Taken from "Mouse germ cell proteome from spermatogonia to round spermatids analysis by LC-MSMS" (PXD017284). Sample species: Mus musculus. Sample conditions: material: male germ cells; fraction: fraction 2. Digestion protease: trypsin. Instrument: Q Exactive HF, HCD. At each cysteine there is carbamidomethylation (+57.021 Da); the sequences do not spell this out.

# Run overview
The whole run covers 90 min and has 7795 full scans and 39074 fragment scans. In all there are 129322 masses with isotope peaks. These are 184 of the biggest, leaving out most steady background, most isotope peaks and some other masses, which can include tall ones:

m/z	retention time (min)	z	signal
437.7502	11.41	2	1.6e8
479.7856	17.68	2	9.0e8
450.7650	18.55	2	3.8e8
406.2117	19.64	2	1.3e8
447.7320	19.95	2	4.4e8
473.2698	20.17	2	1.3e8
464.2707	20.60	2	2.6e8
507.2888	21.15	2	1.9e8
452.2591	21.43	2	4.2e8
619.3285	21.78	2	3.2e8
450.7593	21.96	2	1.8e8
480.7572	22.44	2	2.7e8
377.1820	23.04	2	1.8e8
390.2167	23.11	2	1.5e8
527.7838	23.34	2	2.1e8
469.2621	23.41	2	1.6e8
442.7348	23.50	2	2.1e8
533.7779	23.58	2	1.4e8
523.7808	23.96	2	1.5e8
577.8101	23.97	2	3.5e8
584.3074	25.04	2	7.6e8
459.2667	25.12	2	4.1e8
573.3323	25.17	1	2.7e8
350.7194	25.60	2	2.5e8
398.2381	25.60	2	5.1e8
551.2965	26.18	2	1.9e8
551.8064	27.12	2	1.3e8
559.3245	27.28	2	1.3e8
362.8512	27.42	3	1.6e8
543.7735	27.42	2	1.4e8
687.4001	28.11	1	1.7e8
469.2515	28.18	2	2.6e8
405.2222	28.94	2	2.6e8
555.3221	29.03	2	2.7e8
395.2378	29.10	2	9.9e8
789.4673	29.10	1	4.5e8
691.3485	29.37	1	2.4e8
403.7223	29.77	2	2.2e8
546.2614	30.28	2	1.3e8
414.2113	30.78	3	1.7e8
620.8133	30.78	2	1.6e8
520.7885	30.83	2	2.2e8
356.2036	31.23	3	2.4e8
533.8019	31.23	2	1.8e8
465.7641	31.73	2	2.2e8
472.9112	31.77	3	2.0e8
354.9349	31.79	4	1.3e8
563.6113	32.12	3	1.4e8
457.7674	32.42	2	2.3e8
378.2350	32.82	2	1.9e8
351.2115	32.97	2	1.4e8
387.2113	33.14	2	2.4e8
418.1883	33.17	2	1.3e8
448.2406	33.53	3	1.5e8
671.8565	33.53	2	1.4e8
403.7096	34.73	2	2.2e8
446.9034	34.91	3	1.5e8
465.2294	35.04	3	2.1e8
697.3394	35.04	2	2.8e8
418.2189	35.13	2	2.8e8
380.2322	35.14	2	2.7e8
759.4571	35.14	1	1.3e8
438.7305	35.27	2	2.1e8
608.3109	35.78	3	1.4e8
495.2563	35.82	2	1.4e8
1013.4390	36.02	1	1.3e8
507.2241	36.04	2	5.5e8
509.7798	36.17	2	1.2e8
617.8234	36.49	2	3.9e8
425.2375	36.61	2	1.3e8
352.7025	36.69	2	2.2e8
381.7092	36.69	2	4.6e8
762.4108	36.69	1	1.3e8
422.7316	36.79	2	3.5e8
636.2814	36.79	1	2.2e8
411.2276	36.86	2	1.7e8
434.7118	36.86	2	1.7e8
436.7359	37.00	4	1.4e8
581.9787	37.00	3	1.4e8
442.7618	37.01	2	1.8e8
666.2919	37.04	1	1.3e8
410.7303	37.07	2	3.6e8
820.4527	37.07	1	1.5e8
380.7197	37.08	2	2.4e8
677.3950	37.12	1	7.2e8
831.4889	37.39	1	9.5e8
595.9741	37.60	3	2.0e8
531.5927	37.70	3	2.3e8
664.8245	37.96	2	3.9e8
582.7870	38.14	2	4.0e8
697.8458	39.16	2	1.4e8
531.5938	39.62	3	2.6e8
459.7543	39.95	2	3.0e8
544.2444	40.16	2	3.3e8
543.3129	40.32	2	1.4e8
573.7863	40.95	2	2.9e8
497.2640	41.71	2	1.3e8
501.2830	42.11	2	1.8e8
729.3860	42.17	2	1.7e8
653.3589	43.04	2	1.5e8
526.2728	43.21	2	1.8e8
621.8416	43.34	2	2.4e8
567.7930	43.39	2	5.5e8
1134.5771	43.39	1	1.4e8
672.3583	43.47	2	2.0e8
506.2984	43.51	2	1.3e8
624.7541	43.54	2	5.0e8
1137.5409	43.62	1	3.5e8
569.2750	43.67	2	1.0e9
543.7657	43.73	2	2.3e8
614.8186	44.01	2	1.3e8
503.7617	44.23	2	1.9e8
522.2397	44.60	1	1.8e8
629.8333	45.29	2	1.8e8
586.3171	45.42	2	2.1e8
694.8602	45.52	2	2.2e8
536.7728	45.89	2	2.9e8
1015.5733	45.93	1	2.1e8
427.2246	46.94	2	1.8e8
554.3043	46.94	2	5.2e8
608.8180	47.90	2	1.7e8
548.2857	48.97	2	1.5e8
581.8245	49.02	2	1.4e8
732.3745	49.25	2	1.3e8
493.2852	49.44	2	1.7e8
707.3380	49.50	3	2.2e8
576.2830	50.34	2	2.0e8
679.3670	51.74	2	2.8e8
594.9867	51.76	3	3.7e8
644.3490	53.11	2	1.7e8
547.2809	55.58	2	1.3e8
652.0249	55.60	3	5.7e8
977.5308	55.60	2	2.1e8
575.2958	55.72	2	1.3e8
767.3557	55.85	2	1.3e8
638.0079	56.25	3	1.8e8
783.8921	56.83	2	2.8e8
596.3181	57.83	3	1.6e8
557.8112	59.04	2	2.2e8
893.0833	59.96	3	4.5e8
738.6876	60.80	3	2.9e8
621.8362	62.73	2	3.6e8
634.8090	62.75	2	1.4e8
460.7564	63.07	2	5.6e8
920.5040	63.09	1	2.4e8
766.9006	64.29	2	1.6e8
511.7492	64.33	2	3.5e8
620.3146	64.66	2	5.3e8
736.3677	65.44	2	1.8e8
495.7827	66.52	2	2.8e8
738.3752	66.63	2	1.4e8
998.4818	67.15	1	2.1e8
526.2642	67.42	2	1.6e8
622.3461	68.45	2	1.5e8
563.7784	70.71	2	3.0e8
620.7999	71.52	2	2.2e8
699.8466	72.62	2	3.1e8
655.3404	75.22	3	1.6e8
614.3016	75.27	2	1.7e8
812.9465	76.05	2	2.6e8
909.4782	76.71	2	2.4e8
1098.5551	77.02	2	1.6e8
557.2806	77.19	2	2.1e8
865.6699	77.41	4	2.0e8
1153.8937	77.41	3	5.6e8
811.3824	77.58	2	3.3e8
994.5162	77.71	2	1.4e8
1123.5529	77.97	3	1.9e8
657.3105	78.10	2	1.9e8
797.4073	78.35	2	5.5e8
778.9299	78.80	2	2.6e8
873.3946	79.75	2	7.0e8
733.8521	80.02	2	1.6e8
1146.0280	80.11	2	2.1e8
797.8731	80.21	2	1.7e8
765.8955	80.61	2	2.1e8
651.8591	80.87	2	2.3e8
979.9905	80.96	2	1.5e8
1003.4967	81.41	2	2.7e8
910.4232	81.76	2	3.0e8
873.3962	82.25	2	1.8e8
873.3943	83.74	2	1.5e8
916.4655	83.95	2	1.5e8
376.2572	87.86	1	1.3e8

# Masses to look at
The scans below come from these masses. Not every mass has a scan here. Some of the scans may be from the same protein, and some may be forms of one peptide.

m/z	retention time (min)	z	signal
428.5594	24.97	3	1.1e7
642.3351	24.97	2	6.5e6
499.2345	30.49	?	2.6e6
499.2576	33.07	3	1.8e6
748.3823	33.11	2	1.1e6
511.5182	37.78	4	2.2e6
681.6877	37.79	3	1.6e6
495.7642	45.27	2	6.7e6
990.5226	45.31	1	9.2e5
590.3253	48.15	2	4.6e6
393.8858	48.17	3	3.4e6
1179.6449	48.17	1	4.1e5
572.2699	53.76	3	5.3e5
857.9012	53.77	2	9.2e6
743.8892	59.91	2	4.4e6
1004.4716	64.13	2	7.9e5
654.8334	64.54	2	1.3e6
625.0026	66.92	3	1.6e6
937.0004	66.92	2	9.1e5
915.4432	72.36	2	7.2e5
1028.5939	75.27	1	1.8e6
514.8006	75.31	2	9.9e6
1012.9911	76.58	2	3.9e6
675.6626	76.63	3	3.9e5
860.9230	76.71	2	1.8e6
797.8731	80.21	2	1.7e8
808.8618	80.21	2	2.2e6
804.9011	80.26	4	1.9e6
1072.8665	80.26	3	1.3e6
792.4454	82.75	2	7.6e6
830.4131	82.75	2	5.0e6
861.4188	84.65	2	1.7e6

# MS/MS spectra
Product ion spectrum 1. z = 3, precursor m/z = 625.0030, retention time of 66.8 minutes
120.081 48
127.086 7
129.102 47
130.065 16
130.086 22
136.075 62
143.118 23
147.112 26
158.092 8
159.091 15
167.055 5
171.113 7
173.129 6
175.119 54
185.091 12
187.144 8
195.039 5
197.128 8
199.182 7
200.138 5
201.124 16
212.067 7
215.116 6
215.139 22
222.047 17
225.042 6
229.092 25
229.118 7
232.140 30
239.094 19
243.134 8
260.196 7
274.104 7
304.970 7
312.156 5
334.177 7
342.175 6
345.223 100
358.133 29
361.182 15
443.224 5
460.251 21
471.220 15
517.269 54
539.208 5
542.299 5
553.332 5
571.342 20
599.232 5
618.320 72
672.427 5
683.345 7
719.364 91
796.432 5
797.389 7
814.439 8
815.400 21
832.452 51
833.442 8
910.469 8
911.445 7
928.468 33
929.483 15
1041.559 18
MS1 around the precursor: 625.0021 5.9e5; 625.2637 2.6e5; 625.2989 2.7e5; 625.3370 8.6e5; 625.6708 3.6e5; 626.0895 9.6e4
Assignments: y(1) (175.119), y(2) (232.140), y(3) (345.223), y(4) (460.251), y(5) (517.269), y(6) (618.320), y(7) (719.364), y(8) (832.452), b(2) (229.092), b(3) (358.133), b(4) (471.220), b(7) (815.400), b(8) (928.468), b(9) (1041.559), y(1)-NH3 (158.092), y(2)-NH3 (215.116), y(4)-NH3 (443.224), y(8)-H2O (814.439), y(11)-H2O 2+ (571.342), b(2)-NH3 (212.067), b(7)-H2O (797.389), b(8)-H2O (910.469), b(8)-NH3 (911.445), internal IG-CO (143.118), internal IG (171.113), internal TL-CO (187.144), internal TL-H2O (197.128), internal DI-CO (201.124), internal TL (215.139), internal DI (229.118), internal EL (243.134), internal TGD (274.104)
Match: NNELKDTLILTTGDIGR
Certainty: 0.99
From: Serine/threonine-protein kinase ATR (Atr, Q9JKK8)

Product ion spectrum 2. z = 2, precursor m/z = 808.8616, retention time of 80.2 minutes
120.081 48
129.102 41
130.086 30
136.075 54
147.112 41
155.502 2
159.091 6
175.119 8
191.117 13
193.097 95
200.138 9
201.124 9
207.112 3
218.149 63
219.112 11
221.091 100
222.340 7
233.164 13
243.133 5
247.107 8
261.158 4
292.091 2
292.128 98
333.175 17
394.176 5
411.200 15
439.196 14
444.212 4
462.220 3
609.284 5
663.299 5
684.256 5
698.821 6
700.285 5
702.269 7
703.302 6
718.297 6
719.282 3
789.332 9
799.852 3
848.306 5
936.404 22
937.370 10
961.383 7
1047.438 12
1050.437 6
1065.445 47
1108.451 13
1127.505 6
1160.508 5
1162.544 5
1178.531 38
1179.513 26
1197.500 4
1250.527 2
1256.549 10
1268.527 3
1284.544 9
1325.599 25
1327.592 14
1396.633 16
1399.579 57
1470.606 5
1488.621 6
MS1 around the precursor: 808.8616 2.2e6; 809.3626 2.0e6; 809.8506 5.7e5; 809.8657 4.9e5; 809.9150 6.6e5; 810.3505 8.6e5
Assignments: nothing assigned
Match: no confident match

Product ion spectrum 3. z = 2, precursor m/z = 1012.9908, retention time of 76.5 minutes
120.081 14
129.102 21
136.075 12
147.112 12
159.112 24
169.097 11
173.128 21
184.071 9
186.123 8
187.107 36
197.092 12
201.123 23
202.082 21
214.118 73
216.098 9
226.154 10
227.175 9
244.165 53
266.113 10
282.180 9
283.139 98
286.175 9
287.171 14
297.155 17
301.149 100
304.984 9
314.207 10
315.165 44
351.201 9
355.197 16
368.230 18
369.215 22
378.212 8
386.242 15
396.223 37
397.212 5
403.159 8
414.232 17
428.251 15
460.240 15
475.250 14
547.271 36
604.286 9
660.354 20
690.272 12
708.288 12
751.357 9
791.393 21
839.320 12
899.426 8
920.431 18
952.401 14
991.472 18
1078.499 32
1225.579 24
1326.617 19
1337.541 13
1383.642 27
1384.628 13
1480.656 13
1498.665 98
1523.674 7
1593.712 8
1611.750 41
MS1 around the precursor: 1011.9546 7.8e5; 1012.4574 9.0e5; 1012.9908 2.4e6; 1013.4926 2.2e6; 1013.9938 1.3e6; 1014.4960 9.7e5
Assignments: y(1) (147.112), y(2) (244.165), y(4) (460.240), y(5) (547.271), y(6) (660.354), y(7) (791.393), y(8) (920.431), y(9) (991.472), y(10) (1078.499), y(11) (1225.579), y(12) (1326.617), y(13) (1383.642), y(14) (1498.665), y(15) (1611.750), b(2) (214.118), b(3) (301.149), b(4) (414.232), y(1)-H2O (129.102), y(2)-H2O (226.154), y(3)-H2O (355.197), y(11)-H2O 2+ (604.286), y(14)-H2O (1480.656), b(2)-NH3 (197.092), b(3)-H2O (283.139), b(4)-H2O (396.223), a(2) (186.123), internal SL-CO (173.128), internal NS-H2O (184.071), internal SL (201.123), internal NS (202.082), internal LL (227.175), internal NSL-H2O (297.155), internal SLL (314.207), internal NSL (315.165), internal NSLL (428.251), Imm-F (120.081)
Match: VNSLLN[Deamidated]GTFSAEMLSSEPK
Certainty: 0.98
From: tRNA (adenine(58)-N(1))-methyltransferase non-catalytic subunit TRM6 (Trmt6, Q8CE96)

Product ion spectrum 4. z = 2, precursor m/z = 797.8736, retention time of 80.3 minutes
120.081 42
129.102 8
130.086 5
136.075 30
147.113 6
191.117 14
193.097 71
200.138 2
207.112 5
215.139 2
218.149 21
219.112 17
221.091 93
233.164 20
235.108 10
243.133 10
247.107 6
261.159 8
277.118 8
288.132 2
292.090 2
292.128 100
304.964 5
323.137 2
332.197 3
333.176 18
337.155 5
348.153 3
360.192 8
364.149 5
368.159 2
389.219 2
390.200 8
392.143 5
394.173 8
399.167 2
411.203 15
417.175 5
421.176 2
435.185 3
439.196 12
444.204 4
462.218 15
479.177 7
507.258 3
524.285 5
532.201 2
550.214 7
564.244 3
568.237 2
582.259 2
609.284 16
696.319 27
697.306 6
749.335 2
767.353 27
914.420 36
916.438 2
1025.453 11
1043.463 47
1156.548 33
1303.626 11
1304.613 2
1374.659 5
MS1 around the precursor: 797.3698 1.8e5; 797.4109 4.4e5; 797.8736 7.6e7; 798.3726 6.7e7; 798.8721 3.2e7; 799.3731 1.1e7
Assignments: y(1) (147.113), y(2) (218.149), y(3) (333.176), y(4) (462.218), y(5) (609.284), y(6) (696.319), y(7) (767.353), y(8) (914.420), y(9) (1043.463), y(10) (1156.548), y(11) (1303.626), y(12) (1374.659), b(2) (221.091), b(3) (292.128), b(4) (439.196), y(1)-H2O (129.102), y(1)-NH3 (130.086), y(2)-H2O (200.138), y(4)-H2O (444.204), y(9)-H2O (1025.453), a(2) (193.097), a(4) (411.203), internal AF-CO (191.117), internal YA-CO (207.112), internal IE-CO (215.139), internal AF (219.112), internal FI-CO (233.164), internal YA (235.108), internal IE (243.133), internal FI (261.159), internal EF (277.118), internal AFI (332.197), internal EFA (348.153), internal SFE (364.149), internal FIE (390.200), internal FED (392.143), internal EFAS (435.185), internal SFED (479.177), Imm-F (120.081), Imm-Y (136.075)
Match: GYAFIEFASFEDAK
Certainty: 0.99
From: Nucleolin (Ncl, P09405)

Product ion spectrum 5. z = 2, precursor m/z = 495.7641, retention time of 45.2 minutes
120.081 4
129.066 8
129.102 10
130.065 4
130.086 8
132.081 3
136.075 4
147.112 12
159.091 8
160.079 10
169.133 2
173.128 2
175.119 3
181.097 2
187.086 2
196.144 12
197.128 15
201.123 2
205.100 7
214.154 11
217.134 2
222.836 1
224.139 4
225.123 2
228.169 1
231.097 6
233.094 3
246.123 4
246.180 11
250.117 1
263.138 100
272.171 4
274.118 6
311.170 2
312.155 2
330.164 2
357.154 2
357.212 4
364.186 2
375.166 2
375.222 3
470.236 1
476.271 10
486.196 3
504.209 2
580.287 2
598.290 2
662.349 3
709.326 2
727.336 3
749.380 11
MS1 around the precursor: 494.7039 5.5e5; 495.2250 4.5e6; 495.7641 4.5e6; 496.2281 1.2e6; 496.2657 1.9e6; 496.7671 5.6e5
Assignments: y(1) (147.112), y(2) (246.180), y(3) (375.222), y(4) (476.271), y(5) (662.349), y(6) (749.380), y(1)-H2O (129.102), y(1)-NH3 (130.086), y(2)-H2O (228.169), y(3)-H2O (357.212), b(2)-H2O (224.139), b(2)-NH3 (225.123), b(3)-H2O (311.170), b(3)-NH3 (312.155), b(6)-H2O (727.336), a(2) (214.154), internal TEV (330.164), internal SWT-H2O (357.154), internal SWT (375.166), internal SWTE (504.209), Imm-W (159.091)
Match: QISWTEVK
Certainty: 0.99
From: NACHT, LRR and PYD domains-containing protein 4C (Nlrp4c, Q3TKR3) (or a close relative)

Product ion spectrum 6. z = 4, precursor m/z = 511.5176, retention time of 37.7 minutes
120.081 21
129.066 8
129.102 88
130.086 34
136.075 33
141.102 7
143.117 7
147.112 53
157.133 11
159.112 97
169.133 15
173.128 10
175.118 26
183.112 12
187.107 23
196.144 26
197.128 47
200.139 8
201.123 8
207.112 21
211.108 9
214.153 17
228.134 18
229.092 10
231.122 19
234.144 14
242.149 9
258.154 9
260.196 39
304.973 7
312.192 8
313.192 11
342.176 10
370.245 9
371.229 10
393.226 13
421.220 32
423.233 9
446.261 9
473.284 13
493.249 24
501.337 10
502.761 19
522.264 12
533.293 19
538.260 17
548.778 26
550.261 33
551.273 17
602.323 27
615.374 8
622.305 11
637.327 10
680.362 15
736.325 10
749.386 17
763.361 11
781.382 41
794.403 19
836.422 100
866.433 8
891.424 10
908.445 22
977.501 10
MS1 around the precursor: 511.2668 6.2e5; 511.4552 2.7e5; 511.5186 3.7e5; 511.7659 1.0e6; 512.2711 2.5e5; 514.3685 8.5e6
Assignments: y(1) (147.112), y(2) (260.196), y(4) (501.337), y(5) (615.374), b(2) (258.154), b(3) (421.220), b(4) (550.261), b(6) (736.325), b(8) (977.501), b(10) 2+ (622.305), y(1)-H2O (129.102), y(1)-NH3 (130.086), y(3)-H2O (370.245), y(3)-NH3 (371.229), b(9)-H2O 2+ (548.778), a(3) (393.226), a(4) (522.264), Imm-Y (136.075)
Match: RTYEEGLKHEANNLQLK
Certainty: 0.99
From: Stress-induced-phosphoprotein 1 (Stip1, Q60864)
Probably mixed in: INNFSADIK, 2+, precursor 511.27. Ions: b(2) (228.134), b(3) (342.176), y(4) (446.261), y(5) (533.293), y(6) (680.362), y(7) (794.403), y(8) (908.445)

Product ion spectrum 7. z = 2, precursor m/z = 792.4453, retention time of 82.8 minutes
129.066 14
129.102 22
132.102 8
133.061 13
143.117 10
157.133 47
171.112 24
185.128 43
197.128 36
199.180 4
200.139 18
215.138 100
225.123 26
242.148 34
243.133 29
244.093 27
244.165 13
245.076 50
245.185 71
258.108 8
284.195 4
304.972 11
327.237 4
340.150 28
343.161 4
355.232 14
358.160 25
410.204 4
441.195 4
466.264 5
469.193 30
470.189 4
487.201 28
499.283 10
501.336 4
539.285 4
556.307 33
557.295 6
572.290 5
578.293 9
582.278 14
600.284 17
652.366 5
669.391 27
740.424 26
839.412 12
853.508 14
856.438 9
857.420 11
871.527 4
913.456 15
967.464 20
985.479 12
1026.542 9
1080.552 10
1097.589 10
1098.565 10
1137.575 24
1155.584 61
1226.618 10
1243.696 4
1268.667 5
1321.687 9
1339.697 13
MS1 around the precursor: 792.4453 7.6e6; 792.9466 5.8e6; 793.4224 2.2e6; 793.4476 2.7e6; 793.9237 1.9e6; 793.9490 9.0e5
Assignments: y(1) (132.102), y(2) (245.185), b(2) (243.133), b(3) (358.160), b(4) (487.201), b(5) (600.284), b(7) (857.420), b(8) (985.479), b(9) (1098.565), b(10) (1155.584), b(10) 2+ (578.293), b(11) (1268.667), b(12) (1339.697), b(2)-H2O (225.123), b(3)-H2O (340.150), b(4)-H2O (469.193), b(5)-H2O (582.278), b(7)-H2O (839.412), b(8)-H2O (967.464), b(9)-H2O (1080.552), b(10)-H2O (1137.575), b(12)-H2O (1321.687), a(2) (215.138), a(5) (572.290), internal LG-CO (143.117), internal LA-CO (157.133), internal LG (171.112), internal LA (185.128), internal QL (242.148), internal DE (245.076), internal EQ (258.108), internal LGL (284.195), internal LGLA (355.232), internal LKEQ (499.283)
Match: EIDELKEQLGLALL
Certainty: 0.99
From: Uncharacterized protein (8030474K03Rik, Q8BZY1)

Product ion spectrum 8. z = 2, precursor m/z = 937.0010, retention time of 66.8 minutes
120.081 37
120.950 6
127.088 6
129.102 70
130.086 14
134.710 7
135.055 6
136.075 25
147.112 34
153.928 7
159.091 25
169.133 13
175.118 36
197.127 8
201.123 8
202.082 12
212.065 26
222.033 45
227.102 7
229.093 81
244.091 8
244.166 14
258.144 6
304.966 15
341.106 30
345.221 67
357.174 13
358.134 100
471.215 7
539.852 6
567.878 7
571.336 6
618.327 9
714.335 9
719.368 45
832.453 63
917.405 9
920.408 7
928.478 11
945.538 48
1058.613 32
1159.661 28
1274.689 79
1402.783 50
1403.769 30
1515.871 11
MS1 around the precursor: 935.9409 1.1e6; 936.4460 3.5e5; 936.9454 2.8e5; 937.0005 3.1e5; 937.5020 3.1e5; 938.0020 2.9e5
Same neutral mass as scan 1, in a different charge state and at about the same time. Shared peaks include scan 1's b(3), b(4), b(8), y(1), y(3), y(6), y(7) and y(8).
Assignments: y(1) (175.118), y(3) (345.221), y(6) (618.327), y(7) (719.368), y(8) (832.453), y(9) (945.538), y(10) (1058.613), y(11) (1159.661), y(12) (1274.689), y(13) (1402.783), y(14) (1515.871), b(2) (229.093), b(3) (358.134), b(4) (471.215), b(6) (714.335), b(8) (928.478), y(11)-H2O 2+ (571.336), b(2)-NH3 (212.065), b(3)-NH3 (341.106), internal NE (244.091), internal NEL (357.174)
Match: NNELKDTLILTTGDIGR
Certainty: 0.99
From: Serine/threonine-protein kinase ATR (Atr, Q9JKK8)

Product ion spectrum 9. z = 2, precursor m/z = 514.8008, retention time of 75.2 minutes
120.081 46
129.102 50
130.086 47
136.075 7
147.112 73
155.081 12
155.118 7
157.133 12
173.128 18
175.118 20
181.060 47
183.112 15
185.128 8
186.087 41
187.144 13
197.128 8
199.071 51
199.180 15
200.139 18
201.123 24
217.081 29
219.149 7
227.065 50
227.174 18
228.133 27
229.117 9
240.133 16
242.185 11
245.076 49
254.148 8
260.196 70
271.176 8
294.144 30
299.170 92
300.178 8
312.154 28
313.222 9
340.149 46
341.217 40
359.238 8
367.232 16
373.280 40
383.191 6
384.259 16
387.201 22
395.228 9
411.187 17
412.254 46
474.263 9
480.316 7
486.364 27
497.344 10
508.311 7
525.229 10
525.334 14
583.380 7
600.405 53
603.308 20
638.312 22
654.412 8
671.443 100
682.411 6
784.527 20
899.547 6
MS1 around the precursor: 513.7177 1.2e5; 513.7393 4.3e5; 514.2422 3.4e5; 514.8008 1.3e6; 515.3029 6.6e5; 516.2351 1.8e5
Assignments: y(1) (147.112), y(2) (260.196), y(3) (373.280), y(4) (486.364), y(5) (600.405), y(6) (671.443), y(7) (784.527), y(8) (899.547), b(2) (245.076), y(1)-H2O (129.102), y(1)-NH3 (130.086), y(2)-H2O (242.185), y(5)-NH3 (583.380), y(6)-NH3 (654.412), b(2)-H2O (227.065), b(3)-H2O (340.149), b(4)-H2O (411.187), b(5)-H2O (525.229), b(6)-H2O (638.312), a(2) (217.081), internal LA-CO (157.133), internal LA (185.128), internal AN (186.087), internal LL-CO (199.180), internal NL-CO (200.139), internal DL-CO (201.123), internal LL (227.174), internal NL (228.133), internal DL (229.117), internal LAN (299.170), internal NLL (341.217), internal LANL (412.254)
Match: EDLANLLLK
Certainty: 0.99
From: NACHT, LRR and PYD domains-containing protein 4C (Nlrp4c, Q3TKR3) (or a close relative)

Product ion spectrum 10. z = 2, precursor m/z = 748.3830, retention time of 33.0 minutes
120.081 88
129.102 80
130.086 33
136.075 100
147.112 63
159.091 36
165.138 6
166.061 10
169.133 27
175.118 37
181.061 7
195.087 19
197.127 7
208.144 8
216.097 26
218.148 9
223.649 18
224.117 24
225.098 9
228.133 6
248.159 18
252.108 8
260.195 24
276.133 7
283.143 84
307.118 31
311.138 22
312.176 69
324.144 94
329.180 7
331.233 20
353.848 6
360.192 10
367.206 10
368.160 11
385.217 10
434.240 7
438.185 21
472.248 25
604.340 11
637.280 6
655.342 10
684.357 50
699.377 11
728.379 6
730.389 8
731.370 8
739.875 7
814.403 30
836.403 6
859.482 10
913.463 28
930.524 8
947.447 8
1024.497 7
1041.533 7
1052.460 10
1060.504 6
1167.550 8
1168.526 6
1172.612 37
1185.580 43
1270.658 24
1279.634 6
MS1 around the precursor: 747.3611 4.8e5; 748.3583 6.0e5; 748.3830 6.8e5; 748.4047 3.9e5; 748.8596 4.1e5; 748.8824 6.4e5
Assignments: y(1) (147.112), y(2) (260.195), y(3) (331.233), y(8) (859.482), y(9) (930.524), y(11) (1172.612), y(12) 2+ (655.342), b(2) (324.144), b(3) (438.185), b(5) (637.280), b(9) (1052.460), y(1)-H2O (129.102), y(1)-NH3 (130.086), precursor-NH3 2+ (739.875), Imm-W (159.091)
Match: WHNQATGEQIAIK
Certainty: 0.99
From: Inhibitor of nuclear factor kappa-B kinase subunit beta (Ikbkb, O88351)

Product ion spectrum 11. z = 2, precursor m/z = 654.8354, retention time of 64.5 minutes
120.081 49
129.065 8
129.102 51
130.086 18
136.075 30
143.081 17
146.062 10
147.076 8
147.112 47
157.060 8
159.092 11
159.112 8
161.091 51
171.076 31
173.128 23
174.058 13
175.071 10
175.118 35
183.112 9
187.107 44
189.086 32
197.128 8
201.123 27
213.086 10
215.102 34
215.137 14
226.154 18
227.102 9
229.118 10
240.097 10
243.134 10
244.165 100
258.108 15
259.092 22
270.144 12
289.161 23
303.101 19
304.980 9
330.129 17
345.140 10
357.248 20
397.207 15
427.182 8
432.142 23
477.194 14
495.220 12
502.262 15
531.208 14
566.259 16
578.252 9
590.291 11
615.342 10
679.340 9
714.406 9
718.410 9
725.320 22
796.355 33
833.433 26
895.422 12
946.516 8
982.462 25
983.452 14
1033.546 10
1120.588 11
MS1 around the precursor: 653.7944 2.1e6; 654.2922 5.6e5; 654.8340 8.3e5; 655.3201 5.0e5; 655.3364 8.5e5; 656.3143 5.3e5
Assignments: y(1) (147.112), y(2) (244.165), y(3) (357.248), y(6) (718.410), y(7) (833.433), y(8) (946.516), y(9) (1033.546), y(10) (1120.588), b(2) (189.086), y(1)-H2O (129.102), y(1)-NH3 (130.086), y(2)-H2O (226.154), b(2)-H2O (171.076), b(3)-H2O (258.108), b(4)-H2O (345.140), a(2) (161.091), internal DDV (330.129), internal DDVF (477.194), Imm-F (120.081)
Match: TSSSLDDVFLPK
Certainty: 0.99
From: Protein FAM193A (Fam193a, Q8CGI1)

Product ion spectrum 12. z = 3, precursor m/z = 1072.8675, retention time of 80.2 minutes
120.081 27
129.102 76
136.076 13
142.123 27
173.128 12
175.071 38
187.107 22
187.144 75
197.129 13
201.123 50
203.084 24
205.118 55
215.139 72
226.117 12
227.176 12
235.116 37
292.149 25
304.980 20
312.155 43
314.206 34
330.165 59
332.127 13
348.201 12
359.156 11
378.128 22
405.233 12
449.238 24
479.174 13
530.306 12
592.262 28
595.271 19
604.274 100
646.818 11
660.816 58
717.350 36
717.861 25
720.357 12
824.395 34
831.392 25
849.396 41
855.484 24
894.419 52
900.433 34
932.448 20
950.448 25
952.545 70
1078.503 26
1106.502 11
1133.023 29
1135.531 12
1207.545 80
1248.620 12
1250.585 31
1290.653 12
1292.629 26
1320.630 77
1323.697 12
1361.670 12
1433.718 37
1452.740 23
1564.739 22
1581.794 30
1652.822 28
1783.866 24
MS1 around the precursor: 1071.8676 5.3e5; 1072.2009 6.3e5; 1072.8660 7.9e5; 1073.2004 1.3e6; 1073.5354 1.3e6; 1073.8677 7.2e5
Assignments: y(2) (205.118), y(3) (292.149), y(4) (405.233), y(8) (855.484), y(9) (952.545), y(14) (1581.794), y(15) (1652.822), y(16) (1783.866), b(2) (215.139), b(3) (330.165), b(5) (592.262), b(6) (720.357), b(7) (849.396), b(8) (950.448), b(9) (1078.503), b(10) (1207.545), b(10) 2+ (604.274), b(11) (1320.630), b(11) 2+ (660.816), b(12) (1433.718), b(12) 2+ (717.350), b(13) (1564.739), b(19) 2+ (1133.023), y(2)-H2O (187.107), y(24)-H2O 2+ (1361.670), b(2)-H2O (197.129), b(3)-H2O (312.155), b(7)-H2O (831.392), b(8)-H2O (932.448), b(10)-H2O 2+ (595.271), a(2) (187.144), a(11) (1292.629), internal LS-CO (173.128), internal SS (175.071), internal LS (201.123), internal MA (203.084), internal LL (227.176), internal PH (235.116), internal LSI (314.206), internal MAE (332.127), internal PHL (348.201), internal ETQ (359.156), internal DFD (378.128), internal TDFD (479.174), Imm-F (120.081)
Match: ITDFDKETQELLMAEEEKNPHLSILSSV
Certainty: 0.99
From: NACHT, LRR and PYD domains-containing protein 4C (Nlrp4c, Q3TKR3)

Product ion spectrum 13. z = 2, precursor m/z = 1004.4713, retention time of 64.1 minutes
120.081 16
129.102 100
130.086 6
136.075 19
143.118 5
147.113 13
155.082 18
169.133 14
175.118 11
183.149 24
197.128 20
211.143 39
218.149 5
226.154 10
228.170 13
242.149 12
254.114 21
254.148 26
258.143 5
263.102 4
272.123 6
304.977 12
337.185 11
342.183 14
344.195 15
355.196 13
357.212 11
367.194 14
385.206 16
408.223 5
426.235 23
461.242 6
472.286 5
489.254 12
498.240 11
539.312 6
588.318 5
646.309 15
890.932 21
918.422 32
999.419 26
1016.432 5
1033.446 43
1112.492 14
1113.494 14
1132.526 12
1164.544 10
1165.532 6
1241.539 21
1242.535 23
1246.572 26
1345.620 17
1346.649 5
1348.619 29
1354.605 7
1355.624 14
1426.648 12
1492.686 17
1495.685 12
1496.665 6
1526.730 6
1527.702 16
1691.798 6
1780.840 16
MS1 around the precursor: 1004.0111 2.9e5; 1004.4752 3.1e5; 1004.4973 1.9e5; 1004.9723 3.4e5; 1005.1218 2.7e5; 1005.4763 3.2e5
Assignments: y(1) (147.113), y(2) (218.149), y(4) (461.242), y(6) (646.309), y(9) (918.422), y(10) (1033.446), y(11) (1132.526), y(12) (1246.572), y(13) (1345.620), y(14) (1492.686), b(3) (272.123), b(4) (385.206), y(1)-H2O (129.102), y(1)-NH3 (130.086), y(10)-NH3 (1016.432), b(3)-H2O (254.114), b(4)-H2O (367.194), b(5)-H2O (498.240), a(4) (357.212), internal PLM (342.183), internal PLMF (489.254), internal PLMFV (588.318), Imm-F (120.081)
Match: SSPLMFVNVN[Deamidated]GSQGQNEAK
Certainty: 0.99
From: Serine/threonine-protein kinase ATR (Atr, Q9JKK8)

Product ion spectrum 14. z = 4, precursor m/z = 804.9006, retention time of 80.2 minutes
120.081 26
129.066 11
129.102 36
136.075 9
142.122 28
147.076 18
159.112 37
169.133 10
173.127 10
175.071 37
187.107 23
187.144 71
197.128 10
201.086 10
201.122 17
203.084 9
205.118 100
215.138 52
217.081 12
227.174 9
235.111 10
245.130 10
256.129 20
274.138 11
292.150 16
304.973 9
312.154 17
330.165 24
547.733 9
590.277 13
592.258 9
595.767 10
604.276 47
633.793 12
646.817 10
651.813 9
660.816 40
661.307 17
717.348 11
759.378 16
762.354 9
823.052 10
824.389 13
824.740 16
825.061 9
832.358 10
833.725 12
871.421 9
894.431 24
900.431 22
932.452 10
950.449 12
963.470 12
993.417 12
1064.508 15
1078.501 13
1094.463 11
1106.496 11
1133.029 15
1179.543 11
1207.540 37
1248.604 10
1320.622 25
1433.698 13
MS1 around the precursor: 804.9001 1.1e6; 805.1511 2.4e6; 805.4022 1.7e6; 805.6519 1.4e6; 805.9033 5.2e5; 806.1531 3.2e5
The same neutral mass as scan 12, at another charge and at about the same time. The peaks in common include scan 12's b(10), b(10) 2+, b(11), b(11) 2+, b(12), b(19) 2+, y(2) and y(3).
Assignments: y(2) (205.118), y(3) (292.150), b(2) (215.138), b(3) (330.165), b(5) (592.258), b(8) (950.449), b(9) (1078.501), b(10) (1207.540), b(10) 2+ (604.276), b(11) (1320.622), b(11) 2+ (660.816), b(12) (1433.698), b(19) 2+ (1133.029), b(21) 3+ (833.725), b(22) 3+ (871.421), b(23) 3+ (900.431), y(2)-H2O (187.107), y(3)-H2O (274.138), b(2)-H2O (197.128), b(3)-H2O (312.154), b(10)-NH3 2+ (595.767), b(11)-H2O 2+ (651.813), a(2) (187.144), a(10) (1179.543), internal SS-CO (147.076), internal LS-CO (173.127), internal SS (175.071), internal AE (201.086), internal LS (201.122), internal MA (203.084), internal TD (217.081), internal LL (227.174), internal LM (245.130), Imm-F (120.081)
Match: ITDFDKETQELLMAEEEKNPHLSILSSV
Certainty: 0.99
From: NACHT, LRR and PYD domains-containing protein 4C (Nlrp4c, Q3TKR3)

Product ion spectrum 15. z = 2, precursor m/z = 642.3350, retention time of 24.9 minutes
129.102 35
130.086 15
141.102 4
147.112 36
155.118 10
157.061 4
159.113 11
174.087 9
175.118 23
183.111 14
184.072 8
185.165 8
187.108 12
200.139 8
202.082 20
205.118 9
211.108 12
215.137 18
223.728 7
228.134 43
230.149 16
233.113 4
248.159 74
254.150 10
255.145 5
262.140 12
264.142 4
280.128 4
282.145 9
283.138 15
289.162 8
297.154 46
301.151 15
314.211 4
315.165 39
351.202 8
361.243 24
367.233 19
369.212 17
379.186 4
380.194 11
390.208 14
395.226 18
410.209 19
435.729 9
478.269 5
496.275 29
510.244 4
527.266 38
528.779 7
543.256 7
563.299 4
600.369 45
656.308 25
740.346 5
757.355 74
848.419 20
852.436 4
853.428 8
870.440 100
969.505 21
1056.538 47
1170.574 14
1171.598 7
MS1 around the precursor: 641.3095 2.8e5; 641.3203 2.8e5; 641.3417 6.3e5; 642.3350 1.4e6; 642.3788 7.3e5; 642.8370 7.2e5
Assignments: y(1) (175.118), y(2) (289.162), y(3) (390.208), y(4) (527.266), y(5) (656.308), y(6) (757.355), y(7) (870.440), y(8) (969.505), y(9) (1056.538), y(10) (1170.574), b(2) (228.134), b(3) (315.165), y(4)-NH3 (510.244), y(7)-H2O (852.436), b(2)-NH3 (211.108), b(3)-H2O (297.154), a(2) (200.139), internal SV-CO (159.113), internal NS-CO (174.087), internal NS-H2O (184.072), internal SV (187.108), internal NS (202.082), internal LT (215.137), internal NSV-H2O (283.138), internal NSV (301.151)
Match: INSVLTEHTNR
Certainty: 0.99
From: Serine/threonine-protein kinase ATR (Atr, Q9JKK8)

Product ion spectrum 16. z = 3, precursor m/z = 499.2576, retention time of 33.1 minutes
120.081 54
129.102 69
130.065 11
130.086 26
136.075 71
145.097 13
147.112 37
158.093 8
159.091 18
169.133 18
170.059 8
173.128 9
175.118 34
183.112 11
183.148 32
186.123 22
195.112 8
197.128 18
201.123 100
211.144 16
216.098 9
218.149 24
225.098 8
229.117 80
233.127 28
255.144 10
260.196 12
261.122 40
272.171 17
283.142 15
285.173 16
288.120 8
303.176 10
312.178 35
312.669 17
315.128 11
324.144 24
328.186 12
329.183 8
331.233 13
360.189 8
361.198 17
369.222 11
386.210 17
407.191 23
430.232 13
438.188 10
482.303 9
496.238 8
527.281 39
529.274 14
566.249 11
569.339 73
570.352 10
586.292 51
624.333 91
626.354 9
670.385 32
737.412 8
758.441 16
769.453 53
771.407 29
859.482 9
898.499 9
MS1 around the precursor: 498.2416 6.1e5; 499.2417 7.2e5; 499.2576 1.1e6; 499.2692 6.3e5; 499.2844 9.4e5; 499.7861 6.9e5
Same neutral mass as scan 10, in a different charge state and at about the same time. Recurring here: scan 10's b(2), b(3), y(1), y(2), y(3) and y(8).
Assignments: y(1) (147.112), y(2) (260.196), y(3) (331.233), y(7) (758.441), y(8) (859.482), b(2) (324.144), b(3) (438.188), b(4) (566.249), y(1)-H2O (129.102), y(1)-NH3 (130.086), Imm-W (159.091)
Match: WHNQATGEQIAIK
Certainty: 0.90
From: Inhibitor of nuclear factor kappa-B kinase subunit beta (Ikbkb, O88351)

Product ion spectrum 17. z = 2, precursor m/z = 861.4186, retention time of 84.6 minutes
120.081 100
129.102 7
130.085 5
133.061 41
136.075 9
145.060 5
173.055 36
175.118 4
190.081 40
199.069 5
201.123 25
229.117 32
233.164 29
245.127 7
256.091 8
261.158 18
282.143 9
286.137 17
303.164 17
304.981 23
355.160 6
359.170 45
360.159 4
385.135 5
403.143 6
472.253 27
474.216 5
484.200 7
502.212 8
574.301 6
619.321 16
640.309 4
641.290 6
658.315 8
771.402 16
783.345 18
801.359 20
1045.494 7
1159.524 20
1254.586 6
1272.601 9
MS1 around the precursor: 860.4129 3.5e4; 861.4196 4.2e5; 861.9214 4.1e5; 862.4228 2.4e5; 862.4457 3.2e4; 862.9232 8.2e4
Assignments: y(1) (133.061), y(2) (190.081), y(3) (303.164), b(2) (229.117), b(3) (286.137), b(5) (502.212), b(8) (801.359), b(10) (1045.494), b(11) (1159.524), b(12) (1272.601), y(2)-NH3 (173.055), b(4)-H2O (355.160), b(5)-H2O (484.200), b(8)-H2O (783.345), b(12)-H2O (1254.586), a(2) (201.123), a(5) (474.216), internal GS (145.060), internal LF-CO (233.164), internal PF (245.127), internal LF (261.158), internal PFN (359.170), internal EGSE (403.143), internal PFNL (472.253), internal PFNLF (619.321), internal PTTPFN (658.315), Imm-F (120.081)
Match: VEGSEPTTPFNLFIGN
Certainty: 0.99
From: Nucleolin (Ncl, P09405)

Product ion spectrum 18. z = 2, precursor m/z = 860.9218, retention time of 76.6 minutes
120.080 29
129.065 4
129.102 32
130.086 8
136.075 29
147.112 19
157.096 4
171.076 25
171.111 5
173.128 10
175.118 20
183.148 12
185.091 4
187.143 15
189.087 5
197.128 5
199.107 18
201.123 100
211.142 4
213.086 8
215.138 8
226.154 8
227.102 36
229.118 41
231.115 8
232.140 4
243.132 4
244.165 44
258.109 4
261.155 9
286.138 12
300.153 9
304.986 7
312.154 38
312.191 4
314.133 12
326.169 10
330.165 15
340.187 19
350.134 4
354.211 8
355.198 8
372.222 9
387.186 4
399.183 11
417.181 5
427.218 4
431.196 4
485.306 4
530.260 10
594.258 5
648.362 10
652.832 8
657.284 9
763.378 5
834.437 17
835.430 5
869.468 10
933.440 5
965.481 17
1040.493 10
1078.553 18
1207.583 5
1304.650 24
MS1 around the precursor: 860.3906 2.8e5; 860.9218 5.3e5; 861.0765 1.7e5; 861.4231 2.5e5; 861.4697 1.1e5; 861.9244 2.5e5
Assignments: y(1) (147.112), y(2) (244.165), y(3) (372.222), y(4) (485.306), y(5) (648.362), y(7) (834.437), y(8) (965.481), y(9) (1078.553), y(10) (1207.583), y(11) (1304.650), y(11) 2+ (652.832), b(2) (229.118), b(3) (330.165), y(1)-H2O (129.102), y(1)-NH3 (130.086), y(2)-H2O (226.154), y(3)-H2O (354.211), y(3)-NH3 (355.198), b(3)-H2O (312.154), b(4)-H2O (399.183), a(2) (201.123), internal SP-CO (157.096), internal TS-H2O (171.076), internal SP (185.091), internal IT-CO (187.143), internal TS (189.087), internal IT-H2O (197.128), internal PE-CO (199.107), internal IT (215.138), internal PE (227.102), internal EL (243.132), internal TSP (286.138), internal SPE (314.133), internal PEL (340.187), internal ADY (350.134), internal SPEL (427.218), internal LMAD (431.196), internal PELMAD (657.284), Imm-Y (136.075)
Match: DITSPELMADYLQPK
Certainty: 0.99
From: Serine/threonine-protein kinase ATR (Atr, Q9JKK8)

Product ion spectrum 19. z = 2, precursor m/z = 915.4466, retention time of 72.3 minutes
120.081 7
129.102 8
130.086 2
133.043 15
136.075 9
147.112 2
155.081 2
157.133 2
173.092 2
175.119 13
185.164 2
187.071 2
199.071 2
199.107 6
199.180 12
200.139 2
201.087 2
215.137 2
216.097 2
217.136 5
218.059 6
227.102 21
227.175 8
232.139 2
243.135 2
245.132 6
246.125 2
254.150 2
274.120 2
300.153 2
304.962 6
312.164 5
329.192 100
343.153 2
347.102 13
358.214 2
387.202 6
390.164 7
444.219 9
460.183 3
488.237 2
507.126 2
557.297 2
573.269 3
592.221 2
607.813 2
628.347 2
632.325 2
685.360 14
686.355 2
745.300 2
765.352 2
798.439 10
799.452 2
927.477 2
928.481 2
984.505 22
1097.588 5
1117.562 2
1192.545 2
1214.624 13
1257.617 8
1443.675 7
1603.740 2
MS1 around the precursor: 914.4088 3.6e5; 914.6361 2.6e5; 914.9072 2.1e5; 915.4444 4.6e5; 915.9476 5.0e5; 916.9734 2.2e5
Assignments: y(1) (175.119), y(2) (232.139), y(3) (329.192), y(5) (557.297), y(6) (628.347), y(7) (685.360), y(8) (798.439), y(9) (927.477), y(10) (984.505), y(11) (1097.588), y(12) (1257.617), y(14) (1443.675), y(15) (1603.740), b(2) (227.175), b(3) (387.202), b(4) (444.219), b(5) (573.269), y(3)-NH3 (312.164), a(2) (199.180), internal PG (155.081), internal GE (187.071), internal CG (218.059), internal LC-CO (246.125), internal LC (274.120), internal LGE (300.153), internal CGE (347.102), internal LCGE (460.183), internal CGEC (507.126), Imm-C(cam) (133.043), y(9) isotope (928.481)
Match: LLCGECLGELGAIDPGR
Certainty: 0.99
From: Serine/threonine-protein kinase ATR (Atr, Q9JKK8)

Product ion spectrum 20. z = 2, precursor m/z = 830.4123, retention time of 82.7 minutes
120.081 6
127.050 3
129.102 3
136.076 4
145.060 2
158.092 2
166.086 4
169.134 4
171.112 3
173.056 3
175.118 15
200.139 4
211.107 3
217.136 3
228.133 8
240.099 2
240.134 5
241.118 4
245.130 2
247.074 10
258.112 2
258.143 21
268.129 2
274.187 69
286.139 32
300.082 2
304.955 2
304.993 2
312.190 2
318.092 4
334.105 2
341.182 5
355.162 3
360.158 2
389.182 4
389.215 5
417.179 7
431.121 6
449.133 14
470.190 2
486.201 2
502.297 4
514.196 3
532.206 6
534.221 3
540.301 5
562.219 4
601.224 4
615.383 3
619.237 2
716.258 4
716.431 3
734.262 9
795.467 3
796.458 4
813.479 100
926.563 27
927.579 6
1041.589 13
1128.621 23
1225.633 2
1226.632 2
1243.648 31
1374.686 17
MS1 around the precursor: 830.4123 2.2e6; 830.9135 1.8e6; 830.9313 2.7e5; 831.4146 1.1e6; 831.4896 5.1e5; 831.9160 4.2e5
Assignments: y(1) (175.118), y(2) (274.187), y(3) (389.215), y(4) (502.297), y(5) (615.383), y(6) (716.431), y(7) (813.479), y(8) (926.563), y(9) (1041.589), y(10) (1128.621), y(11) (1243.648), y(12) (1374.686), b(2) (173.056), b(3) (286.139), b(4) (417.179), b(5) (532.206), b(6) (619.237), b(7) (734.262), y(1)-NH3 (158.092), y(7)-H2O (795.467), y(7)-NH3 (796.458), y(11)-H2O (1225.633), y(11)-NH3 (1226.632), b(3)-H2O (268.129), b(5)-H2O (514.196), b(6)-H2O (601.224), b(7)-H2O (716.258), a(2) (145.060), a(3) (258.143), a(4) (389.182), internal GI (171.112), internal IM-CO (217.136), internal IM (245.130), internal MD (247.074), internal DSD-H2O (300.082), internal IPT (312.190), internal DSD (318.092), internal MDS (334.105), internal IMD (360.158), internal MDSD (449.133), internal PTLLD (540.301)
Match: N[Deamidated]GIMDSDIPTLLDVR
Certainty: 0.98
From: NACHT, LRR and PYD domains-containing protein 4C (Nlrp4c, Q3TKR3)

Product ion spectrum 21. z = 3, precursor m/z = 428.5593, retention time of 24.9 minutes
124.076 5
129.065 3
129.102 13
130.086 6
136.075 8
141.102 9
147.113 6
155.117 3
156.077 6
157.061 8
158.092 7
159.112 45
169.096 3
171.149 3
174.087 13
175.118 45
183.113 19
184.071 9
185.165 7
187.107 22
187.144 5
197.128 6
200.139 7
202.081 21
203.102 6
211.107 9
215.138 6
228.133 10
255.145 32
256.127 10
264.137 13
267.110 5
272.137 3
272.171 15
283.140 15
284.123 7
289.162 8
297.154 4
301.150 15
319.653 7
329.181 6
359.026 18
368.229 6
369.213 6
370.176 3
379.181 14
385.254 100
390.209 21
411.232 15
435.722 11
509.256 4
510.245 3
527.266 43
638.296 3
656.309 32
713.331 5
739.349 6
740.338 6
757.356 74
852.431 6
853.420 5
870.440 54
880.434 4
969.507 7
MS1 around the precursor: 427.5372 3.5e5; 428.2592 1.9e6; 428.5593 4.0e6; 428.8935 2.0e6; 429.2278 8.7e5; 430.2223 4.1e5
Same neutral mass as scan 15, at another charge and at about the same time. Recurring here: scan 15's y(1), y(2), y(3), y(4), y(5), y(6), y(7) and y(8).
Assignments: y(1) (175.118), y(2) (289.162), y(3) (390.209), y(4) (527.266), y(4) 2+ (264.137), y(5) (656.309), y(6) (757.356), y(6) 2+ (379.181), y(7) (870.440), y(7) 2+ (435.722), y(8) (969.507), b(2) (228.133), y(1)-NH3 (158.092), y(2)-NH3 (272.137), y(4)-H2O (509.256), y(4)-NH3 (510.245), y(5)-H2O (638.296), y(5)-H2O 2+ (319.653), y(6)-H2O (739.349), y(6)-H2O 2+ (370.176), y(7)-H2O (852.431), y(7)-NH3 (853.420), b(2)-NH3 (211.107), b(3)-H2O (297.154), a(2) (200.139), internal SV-CO (159.112), internal SV-H2O (169.096), internal NS-CO (174.087), internal NS-H2O (184.071), internal SV (187.107), internal LT-CO (187.144), internal LT-H2O (197.128), internal NS (202.081), internal LT (215.138), internal EH (267.110), internal NSV-H2O (283.140), internal NSV (301.150)
Match: INSVLTEHTNR
Certainty: 0.99
From: Serine/threonine-protein kinase ATR (Atr, Q9JKK8)

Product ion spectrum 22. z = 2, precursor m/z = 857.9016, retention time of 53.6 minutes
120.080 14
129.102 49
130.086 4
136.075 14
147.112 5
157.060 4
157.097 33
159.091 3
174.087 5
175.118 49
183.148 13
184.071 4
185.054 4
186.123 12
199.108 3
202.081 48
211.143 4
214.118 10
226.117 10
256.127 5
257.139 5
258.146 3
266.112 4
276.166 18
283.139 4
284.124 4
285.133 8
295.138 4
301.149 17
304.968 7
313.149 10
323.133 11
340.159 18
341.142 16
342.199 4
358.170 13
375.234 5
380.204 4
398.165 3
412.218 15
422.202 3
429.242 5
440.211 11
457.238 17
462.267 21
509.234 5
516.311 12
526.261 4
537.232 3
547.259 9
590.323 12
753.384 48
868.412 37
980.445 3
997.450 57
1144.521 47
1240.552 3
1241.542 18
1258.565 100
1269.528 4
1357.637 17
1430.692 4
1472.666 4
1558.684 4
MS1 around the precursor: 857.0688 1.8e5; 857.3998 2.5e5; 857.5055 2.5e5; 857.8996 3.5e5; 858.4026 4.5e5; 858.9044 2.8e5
Assignments: y(1) (175.118), y(2) (276.166), y(3) (375.234), y(4) (462.267), y(5) (590.323), y(6) (753.384), y(7) (868.412), y(8) (997.450), y(9) (1144.521), y(10) (1258.565), y(11) (1357.637), b(2) (157.097), b(4) (358.170), b(5) (457.238), y(10)-H2O (1240.552), y(10)-NH3 (1241.542), b(3)-H2O (226.117), b(4)-H2O (340.159), b(4)-NH3 (341.142), b(5)-NH3 (440.211), a(2) (129.102), a(5) (429.242), internal SN-CO (174.087), internal SN-H2O (184.071), internal NV-CO (186.123), internal SN (202.081), internal NV (214.118), internal VSN-H2O (283.139), internal VSN (301.149), Imm-F (120.080), Imm-Y (136.075)
Match: GVSNVNFEDYQSVTR
Certainty: 0.99
From: Serine/threonine-protein kinase ATR (Atr, Q9JKK8)

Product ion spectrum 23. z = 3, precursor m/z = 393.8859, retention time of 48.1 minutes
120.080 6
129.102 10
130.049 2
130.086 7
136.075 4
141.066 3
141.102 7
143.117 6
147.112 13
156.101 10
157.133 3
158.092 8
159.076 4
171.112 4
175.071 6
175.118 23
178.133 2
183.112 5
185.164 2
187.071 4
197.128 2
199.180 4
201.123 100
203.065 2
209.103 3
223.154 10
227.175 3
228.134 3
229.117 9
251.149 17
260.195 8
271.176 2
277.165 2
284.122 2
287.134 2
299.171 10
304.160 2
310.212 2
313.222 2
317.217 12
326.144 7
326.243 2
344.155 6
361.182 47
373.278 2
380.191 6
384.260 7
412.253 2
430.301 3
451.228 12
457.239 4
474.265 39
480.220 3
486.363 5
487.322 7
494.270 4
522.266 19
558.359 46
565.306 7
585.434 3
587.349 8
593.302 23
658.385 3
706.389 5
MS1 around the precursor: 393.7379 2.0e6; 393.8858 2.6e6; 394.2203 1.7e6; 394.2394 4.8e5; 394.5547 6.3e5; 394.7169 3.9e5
Assignments: y(1) (175.118), y(2) (304.160), y(3) (361.182), y(4) (474.265), y(5) (587.349), y(6) (658.385), b(2) (251.149), b(3) (380.191), b(4) (451.228), b(5) (522.266), b(6) (593.302), b(7) (706.389), y(1)-NH3 (158.092), y(2)-NH3 (287.134), y(3)-NH3 (344.155), y(4)-NH3 (457.239), b(10)-H2O 2+ (494.270), a(2) (223.154), a(6) (565.306)
Match: HLEAAALLGER
Certainty: 0.99
From: tRNA (adenine(58)-N(1))-methyltransferase non-catalytic subunit TRM6 (Trmt6, Q8CE96)
Probably mixed in: DIAGIGLK, 2+, precursor 393.74. Ions: y(1) (147.112), b(2) (229.117), y(2) (260.195), y(3) (317.217), y(4) (430.301), y(5) (487.322), y(6) (558.359)

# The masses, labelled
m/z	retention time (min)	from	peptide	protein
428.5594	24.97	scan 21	INSVLTEHTNR	Atr
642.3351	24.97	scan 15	INSVLTEHTNR	Atr
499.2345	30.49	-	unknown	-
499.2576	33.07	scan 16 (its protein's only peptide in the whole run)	WHNQATGEQIAIK	Ikbkb (rests on one peptide)
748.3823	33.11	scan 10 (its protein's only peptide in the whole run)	WHNQATGEQIAIK	Ikbkb (rests on one peptide)
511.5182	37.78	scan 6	RTYEEGLKHEANNLQLK	Stip1
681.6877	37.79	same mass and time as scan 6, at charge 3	RTYEEGLKHEANNLQLK	Stip1
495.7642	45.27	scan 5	QISWTEVK	Nlrp4c (or a close relative)
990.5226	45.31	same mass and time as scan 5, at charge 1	QISWTEVK	Nlrp4c (or a close relative)
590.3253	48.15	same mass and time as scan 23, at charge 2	HLEAAALLGER	Trmt6
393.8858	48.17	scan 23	HLEAAALLGER	Trmt6
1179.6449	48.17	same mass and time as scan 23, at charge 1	HLEAAALLGER	Trmt6
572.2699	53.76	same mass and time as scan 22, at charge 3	GVSNVNFEDYQSVTR	Atr
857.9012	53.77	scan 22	GVSNVNFEDYQSVTR	Atr
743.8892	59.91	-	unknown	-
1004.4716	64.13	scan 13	SSPLMFVNVN[Deamidated]GSQGQNEAK	Atr
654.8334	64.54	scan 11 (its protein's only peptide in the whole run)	TSSSLDDVFLPK	Fam193a (rests on one peptide)
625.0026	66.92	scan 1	NNELKDTLILTTGDIGR	Atr
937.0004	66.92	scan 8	NNELKDTLILTTGDIGR	Atr
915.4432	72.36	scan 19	LLCGECLGELGAIDPGR	Atr
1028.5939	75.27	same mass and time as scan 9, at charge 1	EDLANLLLK	Nlrp4c (or a close relative)
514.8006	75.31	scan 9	EDLANLLLK	Nlrp4c (or a close relative)
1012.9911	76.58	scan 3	VNSLLN[Deamidated]GTFSAEMLSSEPK	Trmt6
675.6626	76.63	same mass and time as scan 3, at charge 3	VNSLLN[Deamidated]GTFSAEMLSSEPK	Trmt6
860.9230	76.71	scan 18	DITSPELMADYLQPK	Atr
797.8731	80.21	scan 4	GYAFIEFASFEDAK	Ncl
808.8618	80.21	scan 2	unknown	-
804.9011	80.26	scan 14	ITDFDKETQELLMAEEEKNPHLSILSSV	Nlrp4c
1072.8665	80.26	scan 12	ITDFDKETQELLMAEEEKNPHLSILSSV	Nlrp4c
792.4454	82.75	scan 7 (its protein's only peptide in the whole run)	EIDELKEQLGLALL	Uncharacterized protein (Q8BZY1) (rests on one peptide)
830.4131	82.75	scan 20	N[Deamidated]GIMDSDIPTLLDVR	Nlrp4c
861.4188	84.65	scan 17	VEGSEPTTPFNLFIGN	Ncl

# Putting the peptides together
- Scans 1, 8, 13, 15, 18, 19, 21 and 22: 6 peptides of Serine/threonine-protein kinase ATR (Atr, Q9JKK8). These scans cover residues 78-96, 862-878, 1112-1126, 1352-1368, 1611-1625 and 2116-2126 of its 2635 residues.
- Scans 3 and 23: 2 peptides of tRNA (adenine(58)-N(1))-methyltransferase non-catalytic subunit TRM6 (Trmt6, Q8CE96). These scans cover residues 263-281 and 357-367 of its 497 residues.
- Scans 4 and 17: 2 peptides of Nucleolin (Ncl, P09405). These scans cover residues 300-315 and 525-538 of its 707 residues.
- Scans 5, 9, 12, 14 and 20: 4 peptides of NACHT, LRR and PYD domains-containing protein 4C (Nlrp4c, Q3TKR3). These scans cover residues 40-47, 52-60, 421-435 and 955-982 of its 982 residues. 2 of the peptides could also come from a close relative.